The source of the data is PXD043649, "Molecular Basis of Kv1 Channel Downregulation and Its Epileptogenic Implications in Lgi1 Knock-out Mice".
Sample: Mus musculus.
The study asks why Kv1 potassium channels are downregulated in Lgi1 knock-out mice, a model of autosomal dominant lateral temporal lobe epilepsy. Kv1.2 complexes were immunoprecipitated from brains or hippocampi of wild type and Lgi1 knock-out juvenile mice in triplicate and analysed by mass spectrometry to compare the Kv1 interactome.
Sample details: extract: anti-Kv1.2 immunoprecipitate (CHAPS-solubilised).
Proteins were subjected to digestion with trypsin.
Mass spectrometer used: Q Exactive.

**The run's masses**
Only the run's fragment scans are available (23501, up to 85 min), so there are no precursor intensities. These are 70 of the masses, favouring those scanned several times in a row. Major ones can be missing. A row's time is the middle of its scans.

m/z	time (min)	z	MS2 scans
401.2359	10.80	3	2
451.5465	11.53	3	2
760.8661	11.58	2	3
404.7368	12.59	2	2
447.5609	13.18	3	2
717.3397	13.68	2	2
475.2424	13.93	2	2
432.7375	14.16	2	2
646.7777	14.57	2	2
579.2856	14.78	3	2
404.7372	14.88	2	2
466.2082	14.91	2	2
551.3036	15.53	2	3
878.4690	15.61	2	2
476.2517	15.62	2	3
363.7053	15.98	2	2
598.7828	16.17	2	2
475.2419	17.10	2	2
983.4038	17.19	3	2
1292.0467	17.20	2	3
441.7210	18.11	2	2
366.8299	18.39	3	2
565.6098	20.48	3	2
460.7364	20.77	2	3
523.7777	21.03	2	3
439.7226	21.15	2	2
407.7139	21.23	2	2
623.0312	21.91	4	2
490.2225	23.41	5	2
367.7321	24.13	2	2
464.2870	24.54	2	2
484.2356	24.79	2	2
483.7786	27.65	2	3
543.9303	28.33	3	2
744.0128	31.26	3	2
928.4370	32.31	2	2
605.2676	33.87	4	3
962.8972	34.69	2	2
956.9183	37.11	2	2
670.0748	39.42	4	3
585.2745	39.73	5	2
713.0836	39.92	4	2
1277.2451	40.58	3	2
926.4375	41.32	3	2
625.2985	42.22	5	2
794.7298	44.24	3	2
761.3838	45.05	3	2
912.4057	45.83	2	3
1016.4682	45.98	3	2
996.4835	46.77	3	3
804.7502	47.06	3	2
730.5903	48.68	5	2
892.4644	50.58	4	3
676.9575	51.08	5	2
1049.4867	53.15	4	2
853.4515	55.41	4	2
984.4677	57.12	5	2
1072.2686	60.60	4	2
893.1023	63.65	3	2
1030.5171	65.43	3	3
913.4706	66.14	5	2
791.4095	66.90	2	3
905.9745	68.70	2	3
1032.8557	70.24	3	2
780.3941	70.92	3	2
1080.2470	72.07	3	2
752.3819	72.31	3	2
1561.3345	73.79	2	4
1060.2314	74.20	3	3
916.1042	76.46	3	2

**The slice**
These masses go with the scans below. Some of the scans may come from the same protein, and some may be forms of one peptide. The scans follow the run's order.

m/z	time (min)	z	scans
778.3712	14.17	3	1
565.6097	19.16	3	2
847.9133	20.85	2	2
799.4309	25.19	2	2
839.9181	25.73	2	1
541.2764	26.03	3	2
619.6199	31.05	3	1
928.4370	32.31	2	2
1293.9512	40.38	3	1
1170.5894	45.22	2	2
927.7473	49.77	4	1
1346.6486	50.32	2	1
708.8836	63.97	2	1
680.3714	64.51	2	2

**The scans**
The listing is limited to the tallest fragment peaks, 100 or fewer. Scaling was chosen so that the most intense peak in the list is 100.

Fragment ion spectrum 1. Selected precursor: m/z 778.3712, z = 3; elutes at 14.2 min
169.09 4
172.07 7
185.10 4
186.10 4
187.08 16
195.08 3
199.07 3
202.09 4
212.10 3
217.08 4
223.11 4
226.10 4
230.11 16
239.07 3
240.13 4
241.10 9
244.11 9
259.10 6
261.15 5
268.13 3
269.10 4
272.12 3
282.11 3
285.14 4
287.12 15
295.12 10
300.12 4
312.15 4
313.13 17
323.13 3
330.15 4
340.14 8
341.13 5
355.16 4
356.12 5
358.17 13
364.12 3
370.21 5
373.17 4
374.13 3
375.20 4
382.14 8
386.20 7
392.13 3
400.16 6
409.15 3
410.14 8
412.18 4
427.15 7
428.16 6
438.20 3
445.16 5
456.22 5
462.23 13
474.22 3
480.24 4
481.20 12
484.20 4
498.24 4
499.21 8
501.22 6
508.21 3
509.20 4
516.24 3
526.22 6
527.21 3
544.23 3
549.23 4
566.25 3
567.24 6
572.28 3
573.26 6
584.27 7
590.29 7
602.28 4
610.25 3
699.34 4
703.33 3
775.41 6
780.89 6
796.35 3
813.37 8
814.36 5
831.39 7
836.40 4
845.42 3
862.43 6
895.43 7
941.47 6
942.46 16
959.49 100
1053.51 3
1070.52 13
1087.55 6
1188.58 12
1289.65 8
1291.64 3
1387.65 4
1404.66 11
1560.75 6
Proposed sequence: ADGNSVTQGVDTTQPSK(cam)QSNNK (0.90)
Fragment ions:
261.15: y2
375.20: y3
462.23: y4
590.29: y5
775.41: y6
862.43: y7
959.49: y8
480.24: y8 2+
1087.55: y9
1188.58: y10
1289.65: y11
1404.66: y12
1560.75: y14
780.89: y14 2+
895.43: y16 2+
445.16: b5
544.23: b6
358.17: y3-NH3
223.11: y4-NH3 2+
572.28: y5-H2O
573.26: y5-NH3
845.42: y7-NH3
941.47: y8-H2O
942.46: y8-NH3
1070.52: y9-NH3
1387.65: y12-NH3
836.40: y15-NH3 2+
427.15: b5-H2O
526.22: b6-H2O
527.21: b6-NH3
516.24: a6
172.07: int GN
199.07: int DT-H2O
212.10: int TQ-H2O
217.08: int DT
230.11: int TQ
259.10: int GNS
272.12: int GVD
370.21: int PSK(cam)
373.17: int GVDT
374.13: int DGNS
386.20: int VTQG
699.34: int PSK(cam)QSN

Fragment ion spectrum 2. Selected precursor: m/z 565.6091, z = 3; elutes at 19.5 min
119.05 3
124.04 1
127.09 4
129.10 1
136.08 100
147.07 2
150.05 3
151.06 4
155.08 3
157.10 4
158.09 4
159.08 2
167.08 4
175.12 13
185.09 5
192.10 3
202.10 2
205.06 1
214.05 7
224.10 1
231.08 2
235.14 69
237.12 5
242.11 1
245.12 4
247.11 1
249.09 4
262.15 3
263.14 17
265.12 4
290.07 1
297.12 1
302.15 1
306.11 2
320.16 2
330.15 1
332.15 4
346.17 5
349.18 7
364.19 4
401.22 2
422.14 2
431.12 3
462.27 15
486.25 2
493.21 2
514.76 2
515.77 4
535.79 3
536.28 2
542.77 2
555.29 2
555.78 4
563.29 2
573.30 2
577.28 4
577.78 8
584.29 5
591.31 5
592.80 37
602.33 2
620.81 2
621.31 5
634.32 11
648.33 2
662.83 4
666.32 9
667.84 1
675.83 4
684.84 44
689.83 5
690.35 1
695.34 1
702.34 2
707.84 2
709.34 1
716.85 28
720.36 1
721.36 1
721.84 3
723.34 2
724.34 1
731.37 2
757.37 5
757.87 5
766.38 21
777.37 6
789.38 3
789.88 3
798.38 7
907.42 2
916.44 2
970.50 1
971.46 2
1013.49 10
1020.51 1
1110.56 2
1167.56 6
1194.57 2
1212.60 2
Proposed sequence: VYTM(ox)GPPRE(cam)ELSSR (0.60); VYTM(ox)GPPREE(cam)LSSR (0.10)
The fragments leave the site open.
Fragment ions (best match):
175.12: y1
262.15: y2
349.18: y3
462.27: y4
591.31: y5
777.37: y6
515.77: y8 2+
592.80: y10 2+
666.32: y11 2+
716.85: y12 2+
798.38: y13 2+
263.14: b2
364.19: b3
158.09: y1-NH3
245.12: y2-NH3
332.15: y3-NH3
573.30: y5-H2O
916.44: y7-NH3
1013.49: y8-NH3
555.29: y9-H2O 2+
555.78: y9-NH3 2+
1167.56: y10-NH3
584.29: y10-NH3 2+
634.32: y11-CH4SO 2+
684.84: y12-CH4SO 2+
707.84: y12-H2O 2+
766.38: y13-CH4SO 2+
789.38: y13-H2O 2+
346.17: b3-H2O
493.21: b4-H2O
235.14: a2
127.09: int GP-CO
155.08: int GP
205.06: int M(ox)G
231.08: int TM(ox)-H2O
237.12: int YT-CO
247.11: int YT-H2O
249.09: int TM(ox)
265.12: int YT
306.11: int TM(ox)G
136.08: imm. Y
789.88: y13-H2O 2+ iso1

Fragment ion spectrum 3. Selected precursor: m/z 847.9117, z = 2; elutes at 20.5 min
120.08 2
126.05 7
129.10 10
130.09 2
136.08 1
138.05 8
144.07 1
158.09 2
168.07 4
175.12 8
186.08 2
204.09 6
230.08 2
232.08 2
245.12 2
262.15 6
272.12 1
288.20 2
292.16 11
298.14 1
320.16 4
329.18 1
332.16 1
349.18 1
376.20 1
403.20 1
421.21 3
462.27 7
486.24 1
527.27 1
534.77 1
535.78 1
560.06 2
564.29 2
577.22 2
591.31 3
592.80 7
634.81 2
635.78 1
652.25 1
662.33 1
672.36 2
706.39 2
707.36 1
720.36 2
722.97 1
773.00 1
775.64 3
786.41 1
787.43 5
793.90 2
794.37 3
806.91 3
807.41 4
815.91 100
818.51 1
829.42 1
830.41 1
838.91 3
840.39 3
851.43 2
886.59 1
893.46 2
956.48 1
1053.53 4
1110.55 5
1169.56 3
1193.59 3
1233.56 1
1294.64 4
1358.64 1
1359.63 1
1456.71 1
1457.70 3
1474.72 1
Proposed sequence: (cam)-VYTM(ox)GPPREELSSR (0.75)
Fragment ions:
175.12: y1
262.15: y2
349.18: y3
462.27: y4
591.31: y5
720.36: y6
535.78: y9 2+
564.29: y10 2+
320.16: b2
421.21: b3
1233.56: b10
158.09: y1-NH3
245.12: y2-NH3
332.16: y3-NH3
956.48: y8-NH3
1053.53: y9-NH3
527.27: y9-NH3 2+
1110.55: y10-NH3
1358.64: y12-NH3
1474.72: y13-CH4SO
403.20: b3-H2O
1169.56: b10-CH4SO
1456.71: b13-CH4SO
129.10: a1
292.16: a2
815.91: precursor-CH4SO 2+
838.91: precursor-H2O 2+
136.08: imm. Y

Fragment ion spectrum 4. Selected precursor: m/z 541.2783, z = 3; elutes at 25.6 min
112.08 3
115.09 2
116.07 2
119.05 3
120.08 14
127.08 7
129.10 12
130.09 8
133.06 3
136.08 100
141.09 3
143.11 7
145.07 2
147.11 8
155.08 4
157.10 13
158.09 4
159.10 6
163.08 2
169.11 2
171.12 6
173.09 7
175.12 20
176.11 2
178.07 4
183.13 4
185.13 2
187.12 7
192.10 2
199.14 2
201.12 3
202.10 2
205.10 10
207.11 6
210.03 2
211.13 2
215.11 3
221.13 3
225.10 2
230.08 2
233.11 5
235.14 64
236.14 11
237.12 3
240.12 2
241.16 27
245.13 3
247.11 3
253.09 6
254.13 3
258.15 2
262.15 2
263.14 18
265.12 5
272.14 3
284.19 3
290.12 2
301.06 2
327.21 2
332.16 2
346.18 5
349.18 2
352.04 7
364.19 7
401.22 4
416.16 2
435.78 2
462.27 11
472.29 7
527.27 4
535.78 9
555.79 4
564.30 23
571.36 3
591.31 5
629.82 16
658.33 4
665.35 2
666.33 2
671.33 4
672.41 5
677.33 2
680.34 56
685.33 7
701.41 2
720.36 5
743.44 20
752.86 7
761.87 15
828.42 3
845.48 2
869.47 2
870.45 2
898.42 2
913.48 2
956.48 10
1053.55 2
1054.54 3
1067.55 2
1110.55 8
Proposed sequence: VYTMGPPREELSSR (0.90)
Fragment ions:
262.15: y2
349.18: y3
462.27: y4
591.31: y5
720.36: y6
535.78: y9 2+
564.30: y10 2+
629.82: y11 2+
680.34: y12 2+
761.87: y13 2+
263.14: b2
364.19: b3
158.09: y1-NH3
332.16: y3-NH3
956.48: y8-NH3
527.27: y9-NH3 2+
1110.55: y10-NH3
555.79: y10-NH3 2+
671.33: y12-H2O 2+
752.86: y13-H2O 2+
245.13: b2-H2O
346.18: b3-H2O
235.14: a2
155.08: int GP
201.12: int LS
237.12: int YT-CO
247.11: int YT-H2O
265.12: int YT
290.12: int TMG
136.08: imm. Y

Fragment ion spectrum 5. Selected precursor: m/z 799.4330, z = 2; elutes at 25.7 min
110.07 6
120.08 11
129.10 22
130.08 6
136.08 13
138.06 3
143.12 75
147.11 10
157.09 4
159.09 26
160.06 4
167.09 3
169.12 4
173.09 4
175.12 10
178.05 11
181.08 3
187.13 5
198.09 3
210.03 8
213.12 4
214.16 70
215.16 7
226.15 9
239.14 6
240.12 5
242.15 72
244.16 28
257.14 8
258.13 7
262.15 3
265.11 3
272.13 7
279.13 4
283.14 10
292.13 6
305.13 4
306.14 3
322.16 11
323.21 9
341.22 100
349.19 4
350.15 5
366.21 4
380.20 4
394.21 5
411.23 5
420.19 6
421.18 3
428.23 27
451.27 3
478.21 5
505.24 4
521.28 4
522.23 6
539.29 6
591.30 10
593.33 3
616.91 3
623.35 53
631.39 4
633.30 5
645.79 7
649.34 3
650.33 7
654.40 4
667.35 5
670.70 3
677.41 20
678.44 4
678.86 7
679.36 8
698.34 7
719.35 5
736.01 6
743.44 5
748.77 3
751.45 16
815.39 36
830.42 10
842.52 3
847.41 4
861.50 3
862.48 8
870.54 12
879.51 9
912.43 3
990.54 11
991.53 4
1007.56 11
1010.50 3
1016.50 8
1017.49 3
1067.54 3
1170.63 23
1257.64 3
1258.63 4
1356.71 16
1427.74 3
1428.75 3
Proposed sequence: (cam)-LSWFQQKPGQPPK (0.90)
Fragment ions:
147.11: y1
244.16: y2
341.22: y3
623.35: y6
751.45: y7
879.51: y8
1007.56: y9
1427.74: y12
591.30: b4
719.35: b5
847.41: b6
1257.64: b10
323.21: y3-H2O
451.27: y4-H2O
862.48: y8-NH3
990.54: y9-NH3
143.12: a1
380.20: int PGQP
411.23: int QKPG
421.18: int SWF
120.08: imm. F
159.09: imm. W
1428.75: y12 iso1

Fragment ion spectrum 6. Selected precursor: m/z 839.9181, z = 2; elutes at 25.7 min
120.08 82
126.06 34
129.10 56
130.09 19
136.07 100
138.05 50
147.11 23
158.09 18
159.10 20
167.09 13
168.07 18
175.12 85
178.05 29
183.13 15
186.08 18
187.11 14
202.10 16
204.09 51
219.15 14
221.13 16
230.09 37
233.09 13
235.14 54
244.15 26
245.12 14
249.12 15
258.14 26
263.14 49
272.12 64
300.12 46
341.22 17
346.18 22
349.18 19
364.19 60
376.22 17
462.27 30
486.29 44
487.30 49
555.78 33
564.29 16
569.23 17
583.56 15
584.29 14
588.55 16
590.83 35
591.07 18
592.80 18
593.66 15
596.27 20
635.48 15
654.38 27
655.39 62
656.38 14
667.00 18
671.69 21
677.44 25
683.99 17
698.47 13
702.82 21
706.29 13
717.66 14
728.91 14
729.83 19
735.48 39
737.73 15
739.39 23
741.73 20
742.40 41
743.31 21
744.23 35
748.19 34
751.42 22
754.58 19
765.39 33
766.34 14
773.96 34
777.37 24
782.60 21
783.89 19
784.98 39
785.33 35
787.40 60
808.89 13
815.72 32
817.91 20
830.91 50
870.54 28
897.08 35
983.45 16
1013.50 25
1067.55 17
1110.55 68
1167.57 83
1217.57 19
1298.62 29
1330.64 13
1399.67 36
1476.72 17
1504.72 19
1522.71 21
Compared with scan 4, this peptide measures about 57.01 Da heavier. The peaks in common include scan 4's b2, b3, y3 and y4. Moved by the same mass, divided by the ion's charge: that scan's y6 to 777.37, y9 2+ to 564.29, y10 2+ to 592.80.
Proposed sequence: VYTMGPPRE(cam)ELSSR (0.65); VYTMGPPREE(cam)LSSR (0.10)
The fragments leave the site open.
Fragment ions (best match):
175.12: y1
349.18: y3
462.27: y4
777.37: y6
564.29: y9 2+
592.80: y10 2+
263.14: b2
364.19: b3
1217.57: b10
1330.64: b11
1504.72: b13
158.09: y1-NH3
1013.50: y8-NH3
1110.55: y9-NH3
555.78: y9-NH3 2+
1167.57: y10-NH3
584.29: y10-NH3 2+
1298.62: y11-NH3
245.12: b2-H2O
346.18: b3-H2O
1399.67: b12-H2O
235.14: a2
1476.72: a13
830.91: precursor-H2O 2+
136.07: imm. Y

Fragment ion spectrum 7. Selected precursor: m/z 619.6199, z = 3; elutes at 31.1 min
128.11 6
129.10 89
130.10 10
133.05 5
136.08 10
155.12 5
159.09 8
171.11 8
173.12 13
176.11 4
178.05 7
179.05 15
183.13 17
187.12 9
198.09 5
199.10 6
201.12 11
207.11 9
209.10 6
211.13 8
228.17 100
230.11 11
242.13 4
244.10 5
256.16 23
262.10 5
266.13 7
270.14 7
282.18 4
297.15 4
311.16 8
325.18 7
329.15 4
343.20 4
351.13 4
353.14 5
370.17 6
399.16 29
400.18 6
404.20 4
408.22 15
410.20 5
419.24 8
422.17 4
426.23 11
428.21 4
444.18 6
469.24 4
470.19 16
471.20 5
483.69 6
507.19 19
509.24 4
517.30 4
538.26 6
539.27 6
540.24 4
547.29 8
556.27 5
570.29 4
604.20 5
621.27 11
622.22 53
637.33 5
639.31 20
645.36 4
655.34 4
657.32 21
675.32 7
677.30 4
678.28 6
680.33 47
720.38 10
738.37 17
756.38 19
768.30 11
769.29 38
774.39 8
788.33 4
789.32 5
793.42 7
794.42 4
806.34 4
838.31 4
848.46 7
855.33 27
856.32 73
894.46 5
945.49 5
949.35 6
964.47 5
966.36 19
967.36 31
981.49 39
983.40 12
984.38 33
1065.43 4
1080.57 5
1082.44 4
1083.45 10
Proposed sequence: VTQGTTSVVQSFN(deam)RGDC(cam) (0.99)
Fragment ions:
179.05: y1
507.19: y4
622.22: y5
769.29: y6
856.32: y7
984.38: y8
1083.45: y9
201.12: b2
675.32: b7
774.39: b8
838.31: y7-H2O
966.36: y8-H2O
967.36: y8-NH3
483.69: y8-H2O 2+
1065.43: y9-H2O
469.24: b5-H2O
570.29: b6-H2O
657.32: b7-H2O
756.38: b8-H2O
444.18: int N(deam)RGD

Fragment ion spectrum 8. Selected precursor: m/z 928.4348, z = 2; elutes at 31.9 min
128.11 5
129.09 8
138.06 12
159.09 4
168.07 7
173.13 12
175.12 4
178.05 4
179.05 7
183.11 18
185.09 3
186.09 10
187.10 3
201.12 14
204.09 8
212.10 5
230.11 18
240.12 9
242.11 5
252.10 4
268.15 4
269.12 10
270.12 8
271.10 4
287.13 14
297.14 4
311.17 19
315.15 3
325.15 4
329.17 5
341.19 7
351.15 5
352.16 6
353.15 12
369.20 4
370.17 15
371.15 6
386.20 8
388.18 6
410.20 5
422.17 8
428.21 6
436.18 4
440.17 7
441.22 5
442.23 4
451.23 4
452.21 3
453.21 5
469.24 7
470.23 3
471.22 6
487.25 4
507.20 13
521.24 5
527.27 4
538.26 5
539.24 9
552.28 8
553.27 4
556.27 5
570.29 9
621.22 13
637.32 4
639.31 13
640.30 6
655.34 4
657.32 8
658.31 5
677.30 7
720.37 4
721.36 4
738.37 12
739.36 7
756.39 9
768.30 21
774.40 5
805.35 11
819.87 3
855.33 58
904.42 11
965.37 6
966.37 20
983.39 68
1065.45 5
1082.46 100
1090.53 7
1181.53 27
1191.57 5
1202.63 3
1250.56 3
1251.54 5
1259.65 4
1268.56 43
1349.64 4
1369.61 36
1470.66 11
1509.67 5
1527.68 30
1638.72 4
Compared with scan 7, this peptide measures about 0.98 Da lighter. Recurring here: scan 7's b2, b8, y1 and y4. Shifted by that mass: scan 7's y6 to 768.30, y7 to 855.33, y8 to 983.39, y9 to 1082.46.
Proposed sequence: VTQGTTSVVQSFNRGDC(cam) (0.99)
Fragment ions:
179.05: y1
507.20: y4
768.30: y6
855.33: y7
983.39: y8
1082.46: y9
1181.53: y10
1268.56: y11
1369.61: y12
1470.66: y13
1527.68: y14
201.12: b2
386.20: b4
487.25: b5
774.40: b8
966.37: y8-NH3
1065.45: y9-NH3
1250.56: y11-H2O
1251.54: y11-NH3
1509.67: y14-H2O
1638.72: y15-NH3
183.11: b2-H2O
469.24: b5-H2O
570.29: b6-H2O
657.32: b7-H2O
756.39: b8-H2O
173.13: a2
186.09: int QG
212.10: int TQ-H2O
230.11: int TQ
269.12: int TQG-H2O
287.13: int TQG
388.18: int TQGT

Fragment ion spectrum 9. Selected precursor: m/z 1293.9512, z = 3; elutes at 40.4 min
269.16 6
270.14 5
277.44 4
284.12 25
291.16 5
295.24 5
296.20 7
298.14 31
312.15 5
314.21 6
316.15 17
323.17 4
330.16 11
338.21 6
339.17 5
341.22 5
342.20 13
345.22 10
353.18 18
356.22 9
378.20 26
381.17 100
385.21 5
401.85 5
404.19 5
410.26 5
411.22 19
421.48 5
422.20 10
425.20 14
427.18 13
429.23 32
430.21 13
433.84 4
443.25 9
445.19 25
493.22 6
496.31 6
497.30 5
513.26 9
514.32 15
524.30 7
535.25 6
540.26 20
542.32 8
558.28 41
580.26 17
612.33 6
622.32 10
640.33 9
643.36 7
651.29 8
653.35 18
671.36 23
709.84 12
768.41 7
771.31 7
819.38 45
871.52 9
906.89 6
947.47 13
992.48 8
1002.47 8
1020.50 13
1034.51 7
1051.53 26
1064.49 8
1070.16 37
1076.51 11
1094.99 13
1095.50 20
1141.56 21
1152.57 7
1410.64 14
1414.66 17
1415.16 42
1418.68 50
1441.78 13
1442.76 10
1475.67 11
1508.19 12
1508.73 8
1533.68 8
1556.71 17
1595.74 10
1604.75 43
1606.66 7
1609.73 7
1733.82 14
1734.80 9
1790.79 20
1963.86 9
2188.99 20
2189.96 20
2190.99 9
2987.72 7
Proposed sequence: LLDSLEPPGEPGPSTSIPENDTVDGREEKPAASDSSGK isolated at M+1 (0.60); LLDSLEPPGEPGPSTSIPEN(deam)DTVDGREEKPAASDSSGK (0.20)
Deamidation and a 13C precursor both add about 1 Da.
Fragment ions (best match):
291.16: y3
378.20: y4
493.22: y5
580.26: y6
651.29: y7
819.38: y9
947.47: y10
1076.51: y11
1418.68: y14
709.84: y14 2+
1733.82: y17
2188.99: y21
1094.99: y21 2+
1414.66: y28 2+
1604.75: y32 2+
342.20: b3
429.23: b4
542.32: b5
671.36: b6
768.41: b7
1051.53: b10
1595.74: y32-H2O 2+
411.22: b4-H2O
524.30: b5-H2O
653.35: b6-H2O
314.21: a3
514.32: a5
643.36: a6
284.12: int PGE
298.14: int LDS-H2O
312.15: int SLE-H2O
316.15: int LDS
330.16: int SLE
339.17: int PGPS
445.19: int DSLE
535.25: int PPGEPG
1095.50: y21 2+ iso1
1415.16: y28 2+ iso1

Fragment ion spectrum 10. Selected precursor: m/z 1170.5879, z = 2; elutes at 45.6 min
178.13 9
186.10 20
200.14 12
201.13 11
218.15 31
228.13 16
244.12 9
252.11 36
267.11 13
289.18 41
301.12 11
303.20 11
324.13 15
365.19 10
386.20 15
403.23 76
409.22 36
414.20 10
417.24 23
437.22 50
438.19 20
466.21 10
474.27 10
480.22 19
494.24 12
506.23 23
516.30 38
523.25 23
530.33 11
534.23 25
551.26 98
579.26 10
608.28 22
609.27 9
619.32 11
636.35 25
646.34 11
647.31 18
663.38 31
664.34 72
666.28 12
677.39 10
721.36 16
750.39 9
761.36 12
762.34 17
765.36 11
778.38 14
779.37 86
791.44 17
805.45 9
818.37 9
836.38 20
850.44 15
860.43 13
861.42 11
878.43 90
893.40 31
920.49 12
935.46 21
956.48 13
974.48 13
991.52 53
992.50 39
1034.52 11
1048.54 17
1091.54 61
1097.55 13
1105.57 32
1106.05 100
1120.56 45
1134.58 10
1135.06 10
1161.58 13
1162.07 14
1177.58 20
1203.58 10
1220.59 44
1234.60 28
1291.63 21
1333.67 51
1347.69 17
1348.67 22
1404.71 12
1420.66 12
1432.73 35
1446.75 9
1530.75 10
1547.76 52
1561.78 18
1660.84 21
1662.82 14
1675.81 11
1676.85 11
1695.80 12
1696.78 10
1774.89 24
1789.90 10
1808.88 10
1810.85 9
Proposed sequence: LGEHNIDVLEWNEQFINAAK (0.75)
Fragment ions:
218.15: y2
289.18: y3
403.23: y4
663.38: y6
791.44: y7
920.49: y8
1034.52: y9
1220.59: y10
1561.78: y13
1676.85: y14
1789.90: y15
437.22: b4
551.26: b5
664.34: b6
779.37: b7
878.43: b8
991.52: b9
1120.56: b10
1420.66: b12
1097.55: b19 2+
200.14: y2-H2O
201.13: y2-NH3
386.20: y4-NH3
1203.58: y10-NH3
534.23: b5-NH3
646.34: b6-H2O
647.31: b6-NH3
761.36: b7-H2O
762.34: b7-NH3
860.43: b8-H2O
861.42: b8-NH3
974.48: b9-NH3
409.22: a4
636.35: a6
850.44: a8
1161.58: precursor-H2O 2+
1162.07: precursor-NH3 2+
228.13: int NI
252.11: int HN
267.11: int EH
324.13: int GEH
365.19: int HNI
480.22: int HNID
494.24: int EHNI

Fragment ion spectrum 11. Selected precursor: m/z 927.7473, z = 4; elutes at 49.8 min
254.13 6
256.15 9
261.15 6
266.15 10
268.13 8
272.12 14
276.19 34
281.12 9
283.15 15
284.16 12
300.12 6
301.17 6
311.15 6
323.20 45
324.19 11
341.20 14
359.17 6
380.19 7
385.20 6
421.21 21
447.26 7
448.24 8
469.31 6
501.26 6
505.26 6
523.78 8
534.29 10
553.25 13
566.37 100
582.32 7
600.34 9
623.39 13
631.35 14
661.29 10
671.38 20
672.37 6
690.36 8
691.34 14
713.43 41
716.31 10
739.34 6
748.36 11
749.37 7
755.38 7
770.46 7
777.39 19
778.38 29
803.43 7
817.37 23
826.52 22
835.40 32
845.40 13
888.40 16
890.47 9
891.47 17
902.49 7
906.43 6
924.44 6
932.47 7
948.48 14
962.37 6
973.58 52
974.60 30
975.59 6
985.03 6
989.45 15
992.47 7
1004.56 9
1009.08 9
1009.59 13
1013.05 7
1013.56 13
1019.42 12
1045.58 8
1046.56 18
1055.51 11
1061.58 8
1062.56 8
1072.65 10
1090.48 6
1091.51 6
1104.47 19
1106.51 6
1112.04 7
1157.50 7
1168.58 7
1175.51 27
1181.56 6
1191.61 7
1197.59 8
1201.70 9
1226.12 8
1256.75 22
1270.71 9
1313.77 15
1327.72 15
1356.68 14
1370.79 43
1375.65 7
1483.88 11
Proposed sequence: VDKTVARSTC(cam)SKPTC(cam)PPPELLGGPSVFIFPPKPK (0.40)
Fragment ions:
469.31: y4
566.37: y5
713.43: y6
826.52: y7
973.58: y8
1072.65: y9
1256.75: y11
1313.77: y12
1370.79: y13
1483.88: y14
1009.08: y19 2+
770.46: b7
266.15: int PSV-H2O
284.16: int PSV
421.21: int PPPE
447.26: int SVFI
534.29: int PPPEL
1009.59: y19 2+ iso1

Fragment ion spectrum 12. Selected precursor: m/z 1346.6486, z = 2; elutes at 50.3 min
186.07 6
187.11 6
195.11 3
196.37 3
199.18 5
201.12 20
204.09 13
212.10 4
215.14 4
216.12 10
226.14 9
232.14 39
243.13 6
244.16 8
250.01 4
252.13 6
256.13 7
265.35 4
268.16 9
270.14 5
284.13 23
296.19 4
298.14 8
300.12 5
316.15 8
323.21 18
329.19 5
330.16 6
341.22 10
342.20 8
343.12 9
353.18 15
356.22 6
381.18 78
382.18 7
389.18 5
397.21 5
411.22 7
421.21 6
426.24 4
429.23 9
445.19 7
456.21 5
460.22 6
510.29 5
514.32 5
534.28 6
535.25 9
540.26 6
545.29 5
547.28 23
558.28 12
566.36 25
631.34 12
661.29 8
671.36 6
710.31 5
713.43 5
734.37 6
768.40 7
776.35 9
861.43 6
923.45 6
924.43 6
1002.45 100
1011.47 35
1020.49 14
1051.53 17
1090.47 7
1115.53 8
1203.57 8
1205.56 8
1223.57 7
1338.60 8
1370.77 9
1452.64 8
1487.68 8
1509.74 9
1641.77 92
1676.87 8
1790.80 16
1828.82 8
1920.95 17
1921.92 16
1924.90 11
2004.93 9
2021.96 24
Proposed sequence: LLDSLEPPGEPGPSTSIPENDTVDGR (0.85)
Fragment ions:
232.14: y2
547.28: y5
776.35: y7
1002.45: y9
1115.53: y10
1641.77: y16
1924.90: y19
1011.47: y20 2+
342.20: b3
429.23: b4
671.36: b6
768.40: b7
1051.53: b10
411.22: b4-H2O
199.18: a2
252.13: int PPG
298.14: int LDS-H2O
316.15: int LDS
330.16: int SLE
445.19: int DSLE
535.25: int PPGEPG

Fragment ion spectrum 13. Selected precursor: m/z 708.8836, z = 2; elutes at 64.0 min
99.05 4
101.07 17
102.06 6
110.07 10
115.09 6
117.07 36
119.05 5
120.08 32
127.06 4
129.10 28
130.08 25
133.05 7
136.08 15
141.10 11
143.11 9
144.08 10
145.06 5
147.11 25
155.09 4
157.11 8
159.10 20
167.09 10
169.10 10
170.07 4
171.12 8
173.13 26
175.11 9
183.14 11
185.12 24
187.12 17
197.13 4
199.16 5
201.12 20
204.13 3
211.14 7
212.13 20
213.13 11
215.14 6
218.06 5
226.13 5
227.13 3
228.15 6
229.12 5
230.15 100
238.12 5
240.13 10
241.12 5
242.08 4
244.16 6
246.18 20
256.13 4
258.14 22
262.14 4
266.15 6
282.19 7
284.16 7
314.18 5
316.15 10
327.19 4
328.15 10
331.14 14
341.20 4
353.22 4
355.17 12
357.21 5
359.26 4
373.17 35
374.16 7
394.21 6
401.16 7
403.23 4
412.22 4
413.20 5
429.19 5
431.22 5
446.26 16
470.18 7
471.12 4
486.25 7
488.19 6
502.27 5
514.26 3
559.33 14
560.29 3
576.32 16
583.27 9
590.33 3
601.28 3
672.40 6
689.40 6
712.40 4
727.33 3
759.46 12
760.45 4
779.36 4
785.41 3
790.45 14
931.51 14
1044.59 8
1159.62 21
Proposed sequence: no confident match

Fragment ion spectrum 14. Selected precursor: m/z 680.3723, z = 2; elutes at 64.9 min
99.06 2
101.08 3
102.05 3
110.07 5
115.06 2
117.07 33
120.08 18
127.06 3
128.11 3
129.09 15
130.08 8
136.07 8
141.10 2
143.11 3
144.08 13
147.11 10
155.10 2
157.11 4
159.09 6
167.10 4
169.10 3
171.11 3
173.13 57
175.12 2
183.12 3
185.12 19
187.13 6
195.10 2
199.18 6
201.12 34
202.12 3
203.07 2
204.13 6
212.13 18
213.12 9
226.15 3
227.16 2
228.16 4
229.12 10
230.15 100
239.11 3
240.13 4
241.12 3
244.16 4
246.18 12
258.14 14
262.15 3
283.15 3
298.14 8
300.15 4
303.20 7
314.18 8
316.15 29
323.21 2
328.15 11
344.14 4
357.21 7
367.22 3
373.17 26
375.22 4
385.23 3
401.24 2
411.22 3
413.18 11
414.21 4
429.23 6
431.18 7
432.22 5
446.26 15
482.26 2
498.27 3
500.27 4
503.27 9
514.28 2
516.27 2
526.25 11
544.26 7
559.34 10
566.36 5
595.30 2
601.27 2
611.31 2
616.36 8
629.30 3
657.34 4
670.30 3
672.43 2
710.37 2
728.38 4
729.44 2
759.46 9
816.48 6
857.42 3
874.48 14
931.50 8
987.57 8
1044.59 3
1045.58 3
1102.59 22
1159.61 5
Proposed sequence: KEDEVKQWLGK (0.90)
Fragment ions:
147.11: y1
204.13: y2
759.46: y6
987.57: y8
1102.59: y9
258.14: b2
373.17: b3
601.27: b5
857.42: b7
240.13: b2-H2O
241.12: b2-NH3
230.15: a2
344.14: int DEV
357.21: int EVK
102.05: imm. E
159.09: imm. W

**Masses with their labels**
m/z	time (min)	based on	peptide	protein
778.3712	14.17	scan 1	ADGNSVTQGVDTTQPSK(cam)QSNNK	-
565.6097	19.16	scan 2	VYTM(ox)GPPRE(cam)ELSSR (uncertain)	-
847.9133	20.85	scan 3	(cam)-VYTM(ox)GPPREELSSR (uncertain)	-
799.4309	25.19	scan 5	(cam)-LSWFQQKPGQPPK	-
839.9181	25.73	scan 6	VYTMGPPRE(cam)ELSSR (uncertain)	-
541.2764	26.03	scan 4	VYTMGPPREELSSR	-
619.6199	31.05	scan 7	VTQGTTSVVQSFN(deam)RGDC(cam)	-
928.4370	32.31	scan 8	VTQGTTSVVQSFNRGDC(cam)	-
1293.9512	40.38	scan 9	LLDSLEPPGEPGPSTSIPENDTVDGREEKPAASDSSGK isolated at M+1 (uncertain)	Tfg, if the peptide is right
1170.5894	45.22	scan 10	LGEHNIDVLEWNEQFINAAK (uncertain)	-
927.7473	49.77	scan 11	VDKTVARSTC(cam)SKPTC(cam)PPPELLGGPSVFIFPPKPK (only a guess)	-
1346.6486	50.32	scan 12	LLDSLEPPGEPGPSTSIPENDTVDGR	Tfg
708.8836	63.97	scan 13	no label	-
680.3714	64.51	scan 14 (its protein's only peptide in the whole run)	KEDEVKQWLGK	Chd2 (rests on one peptide)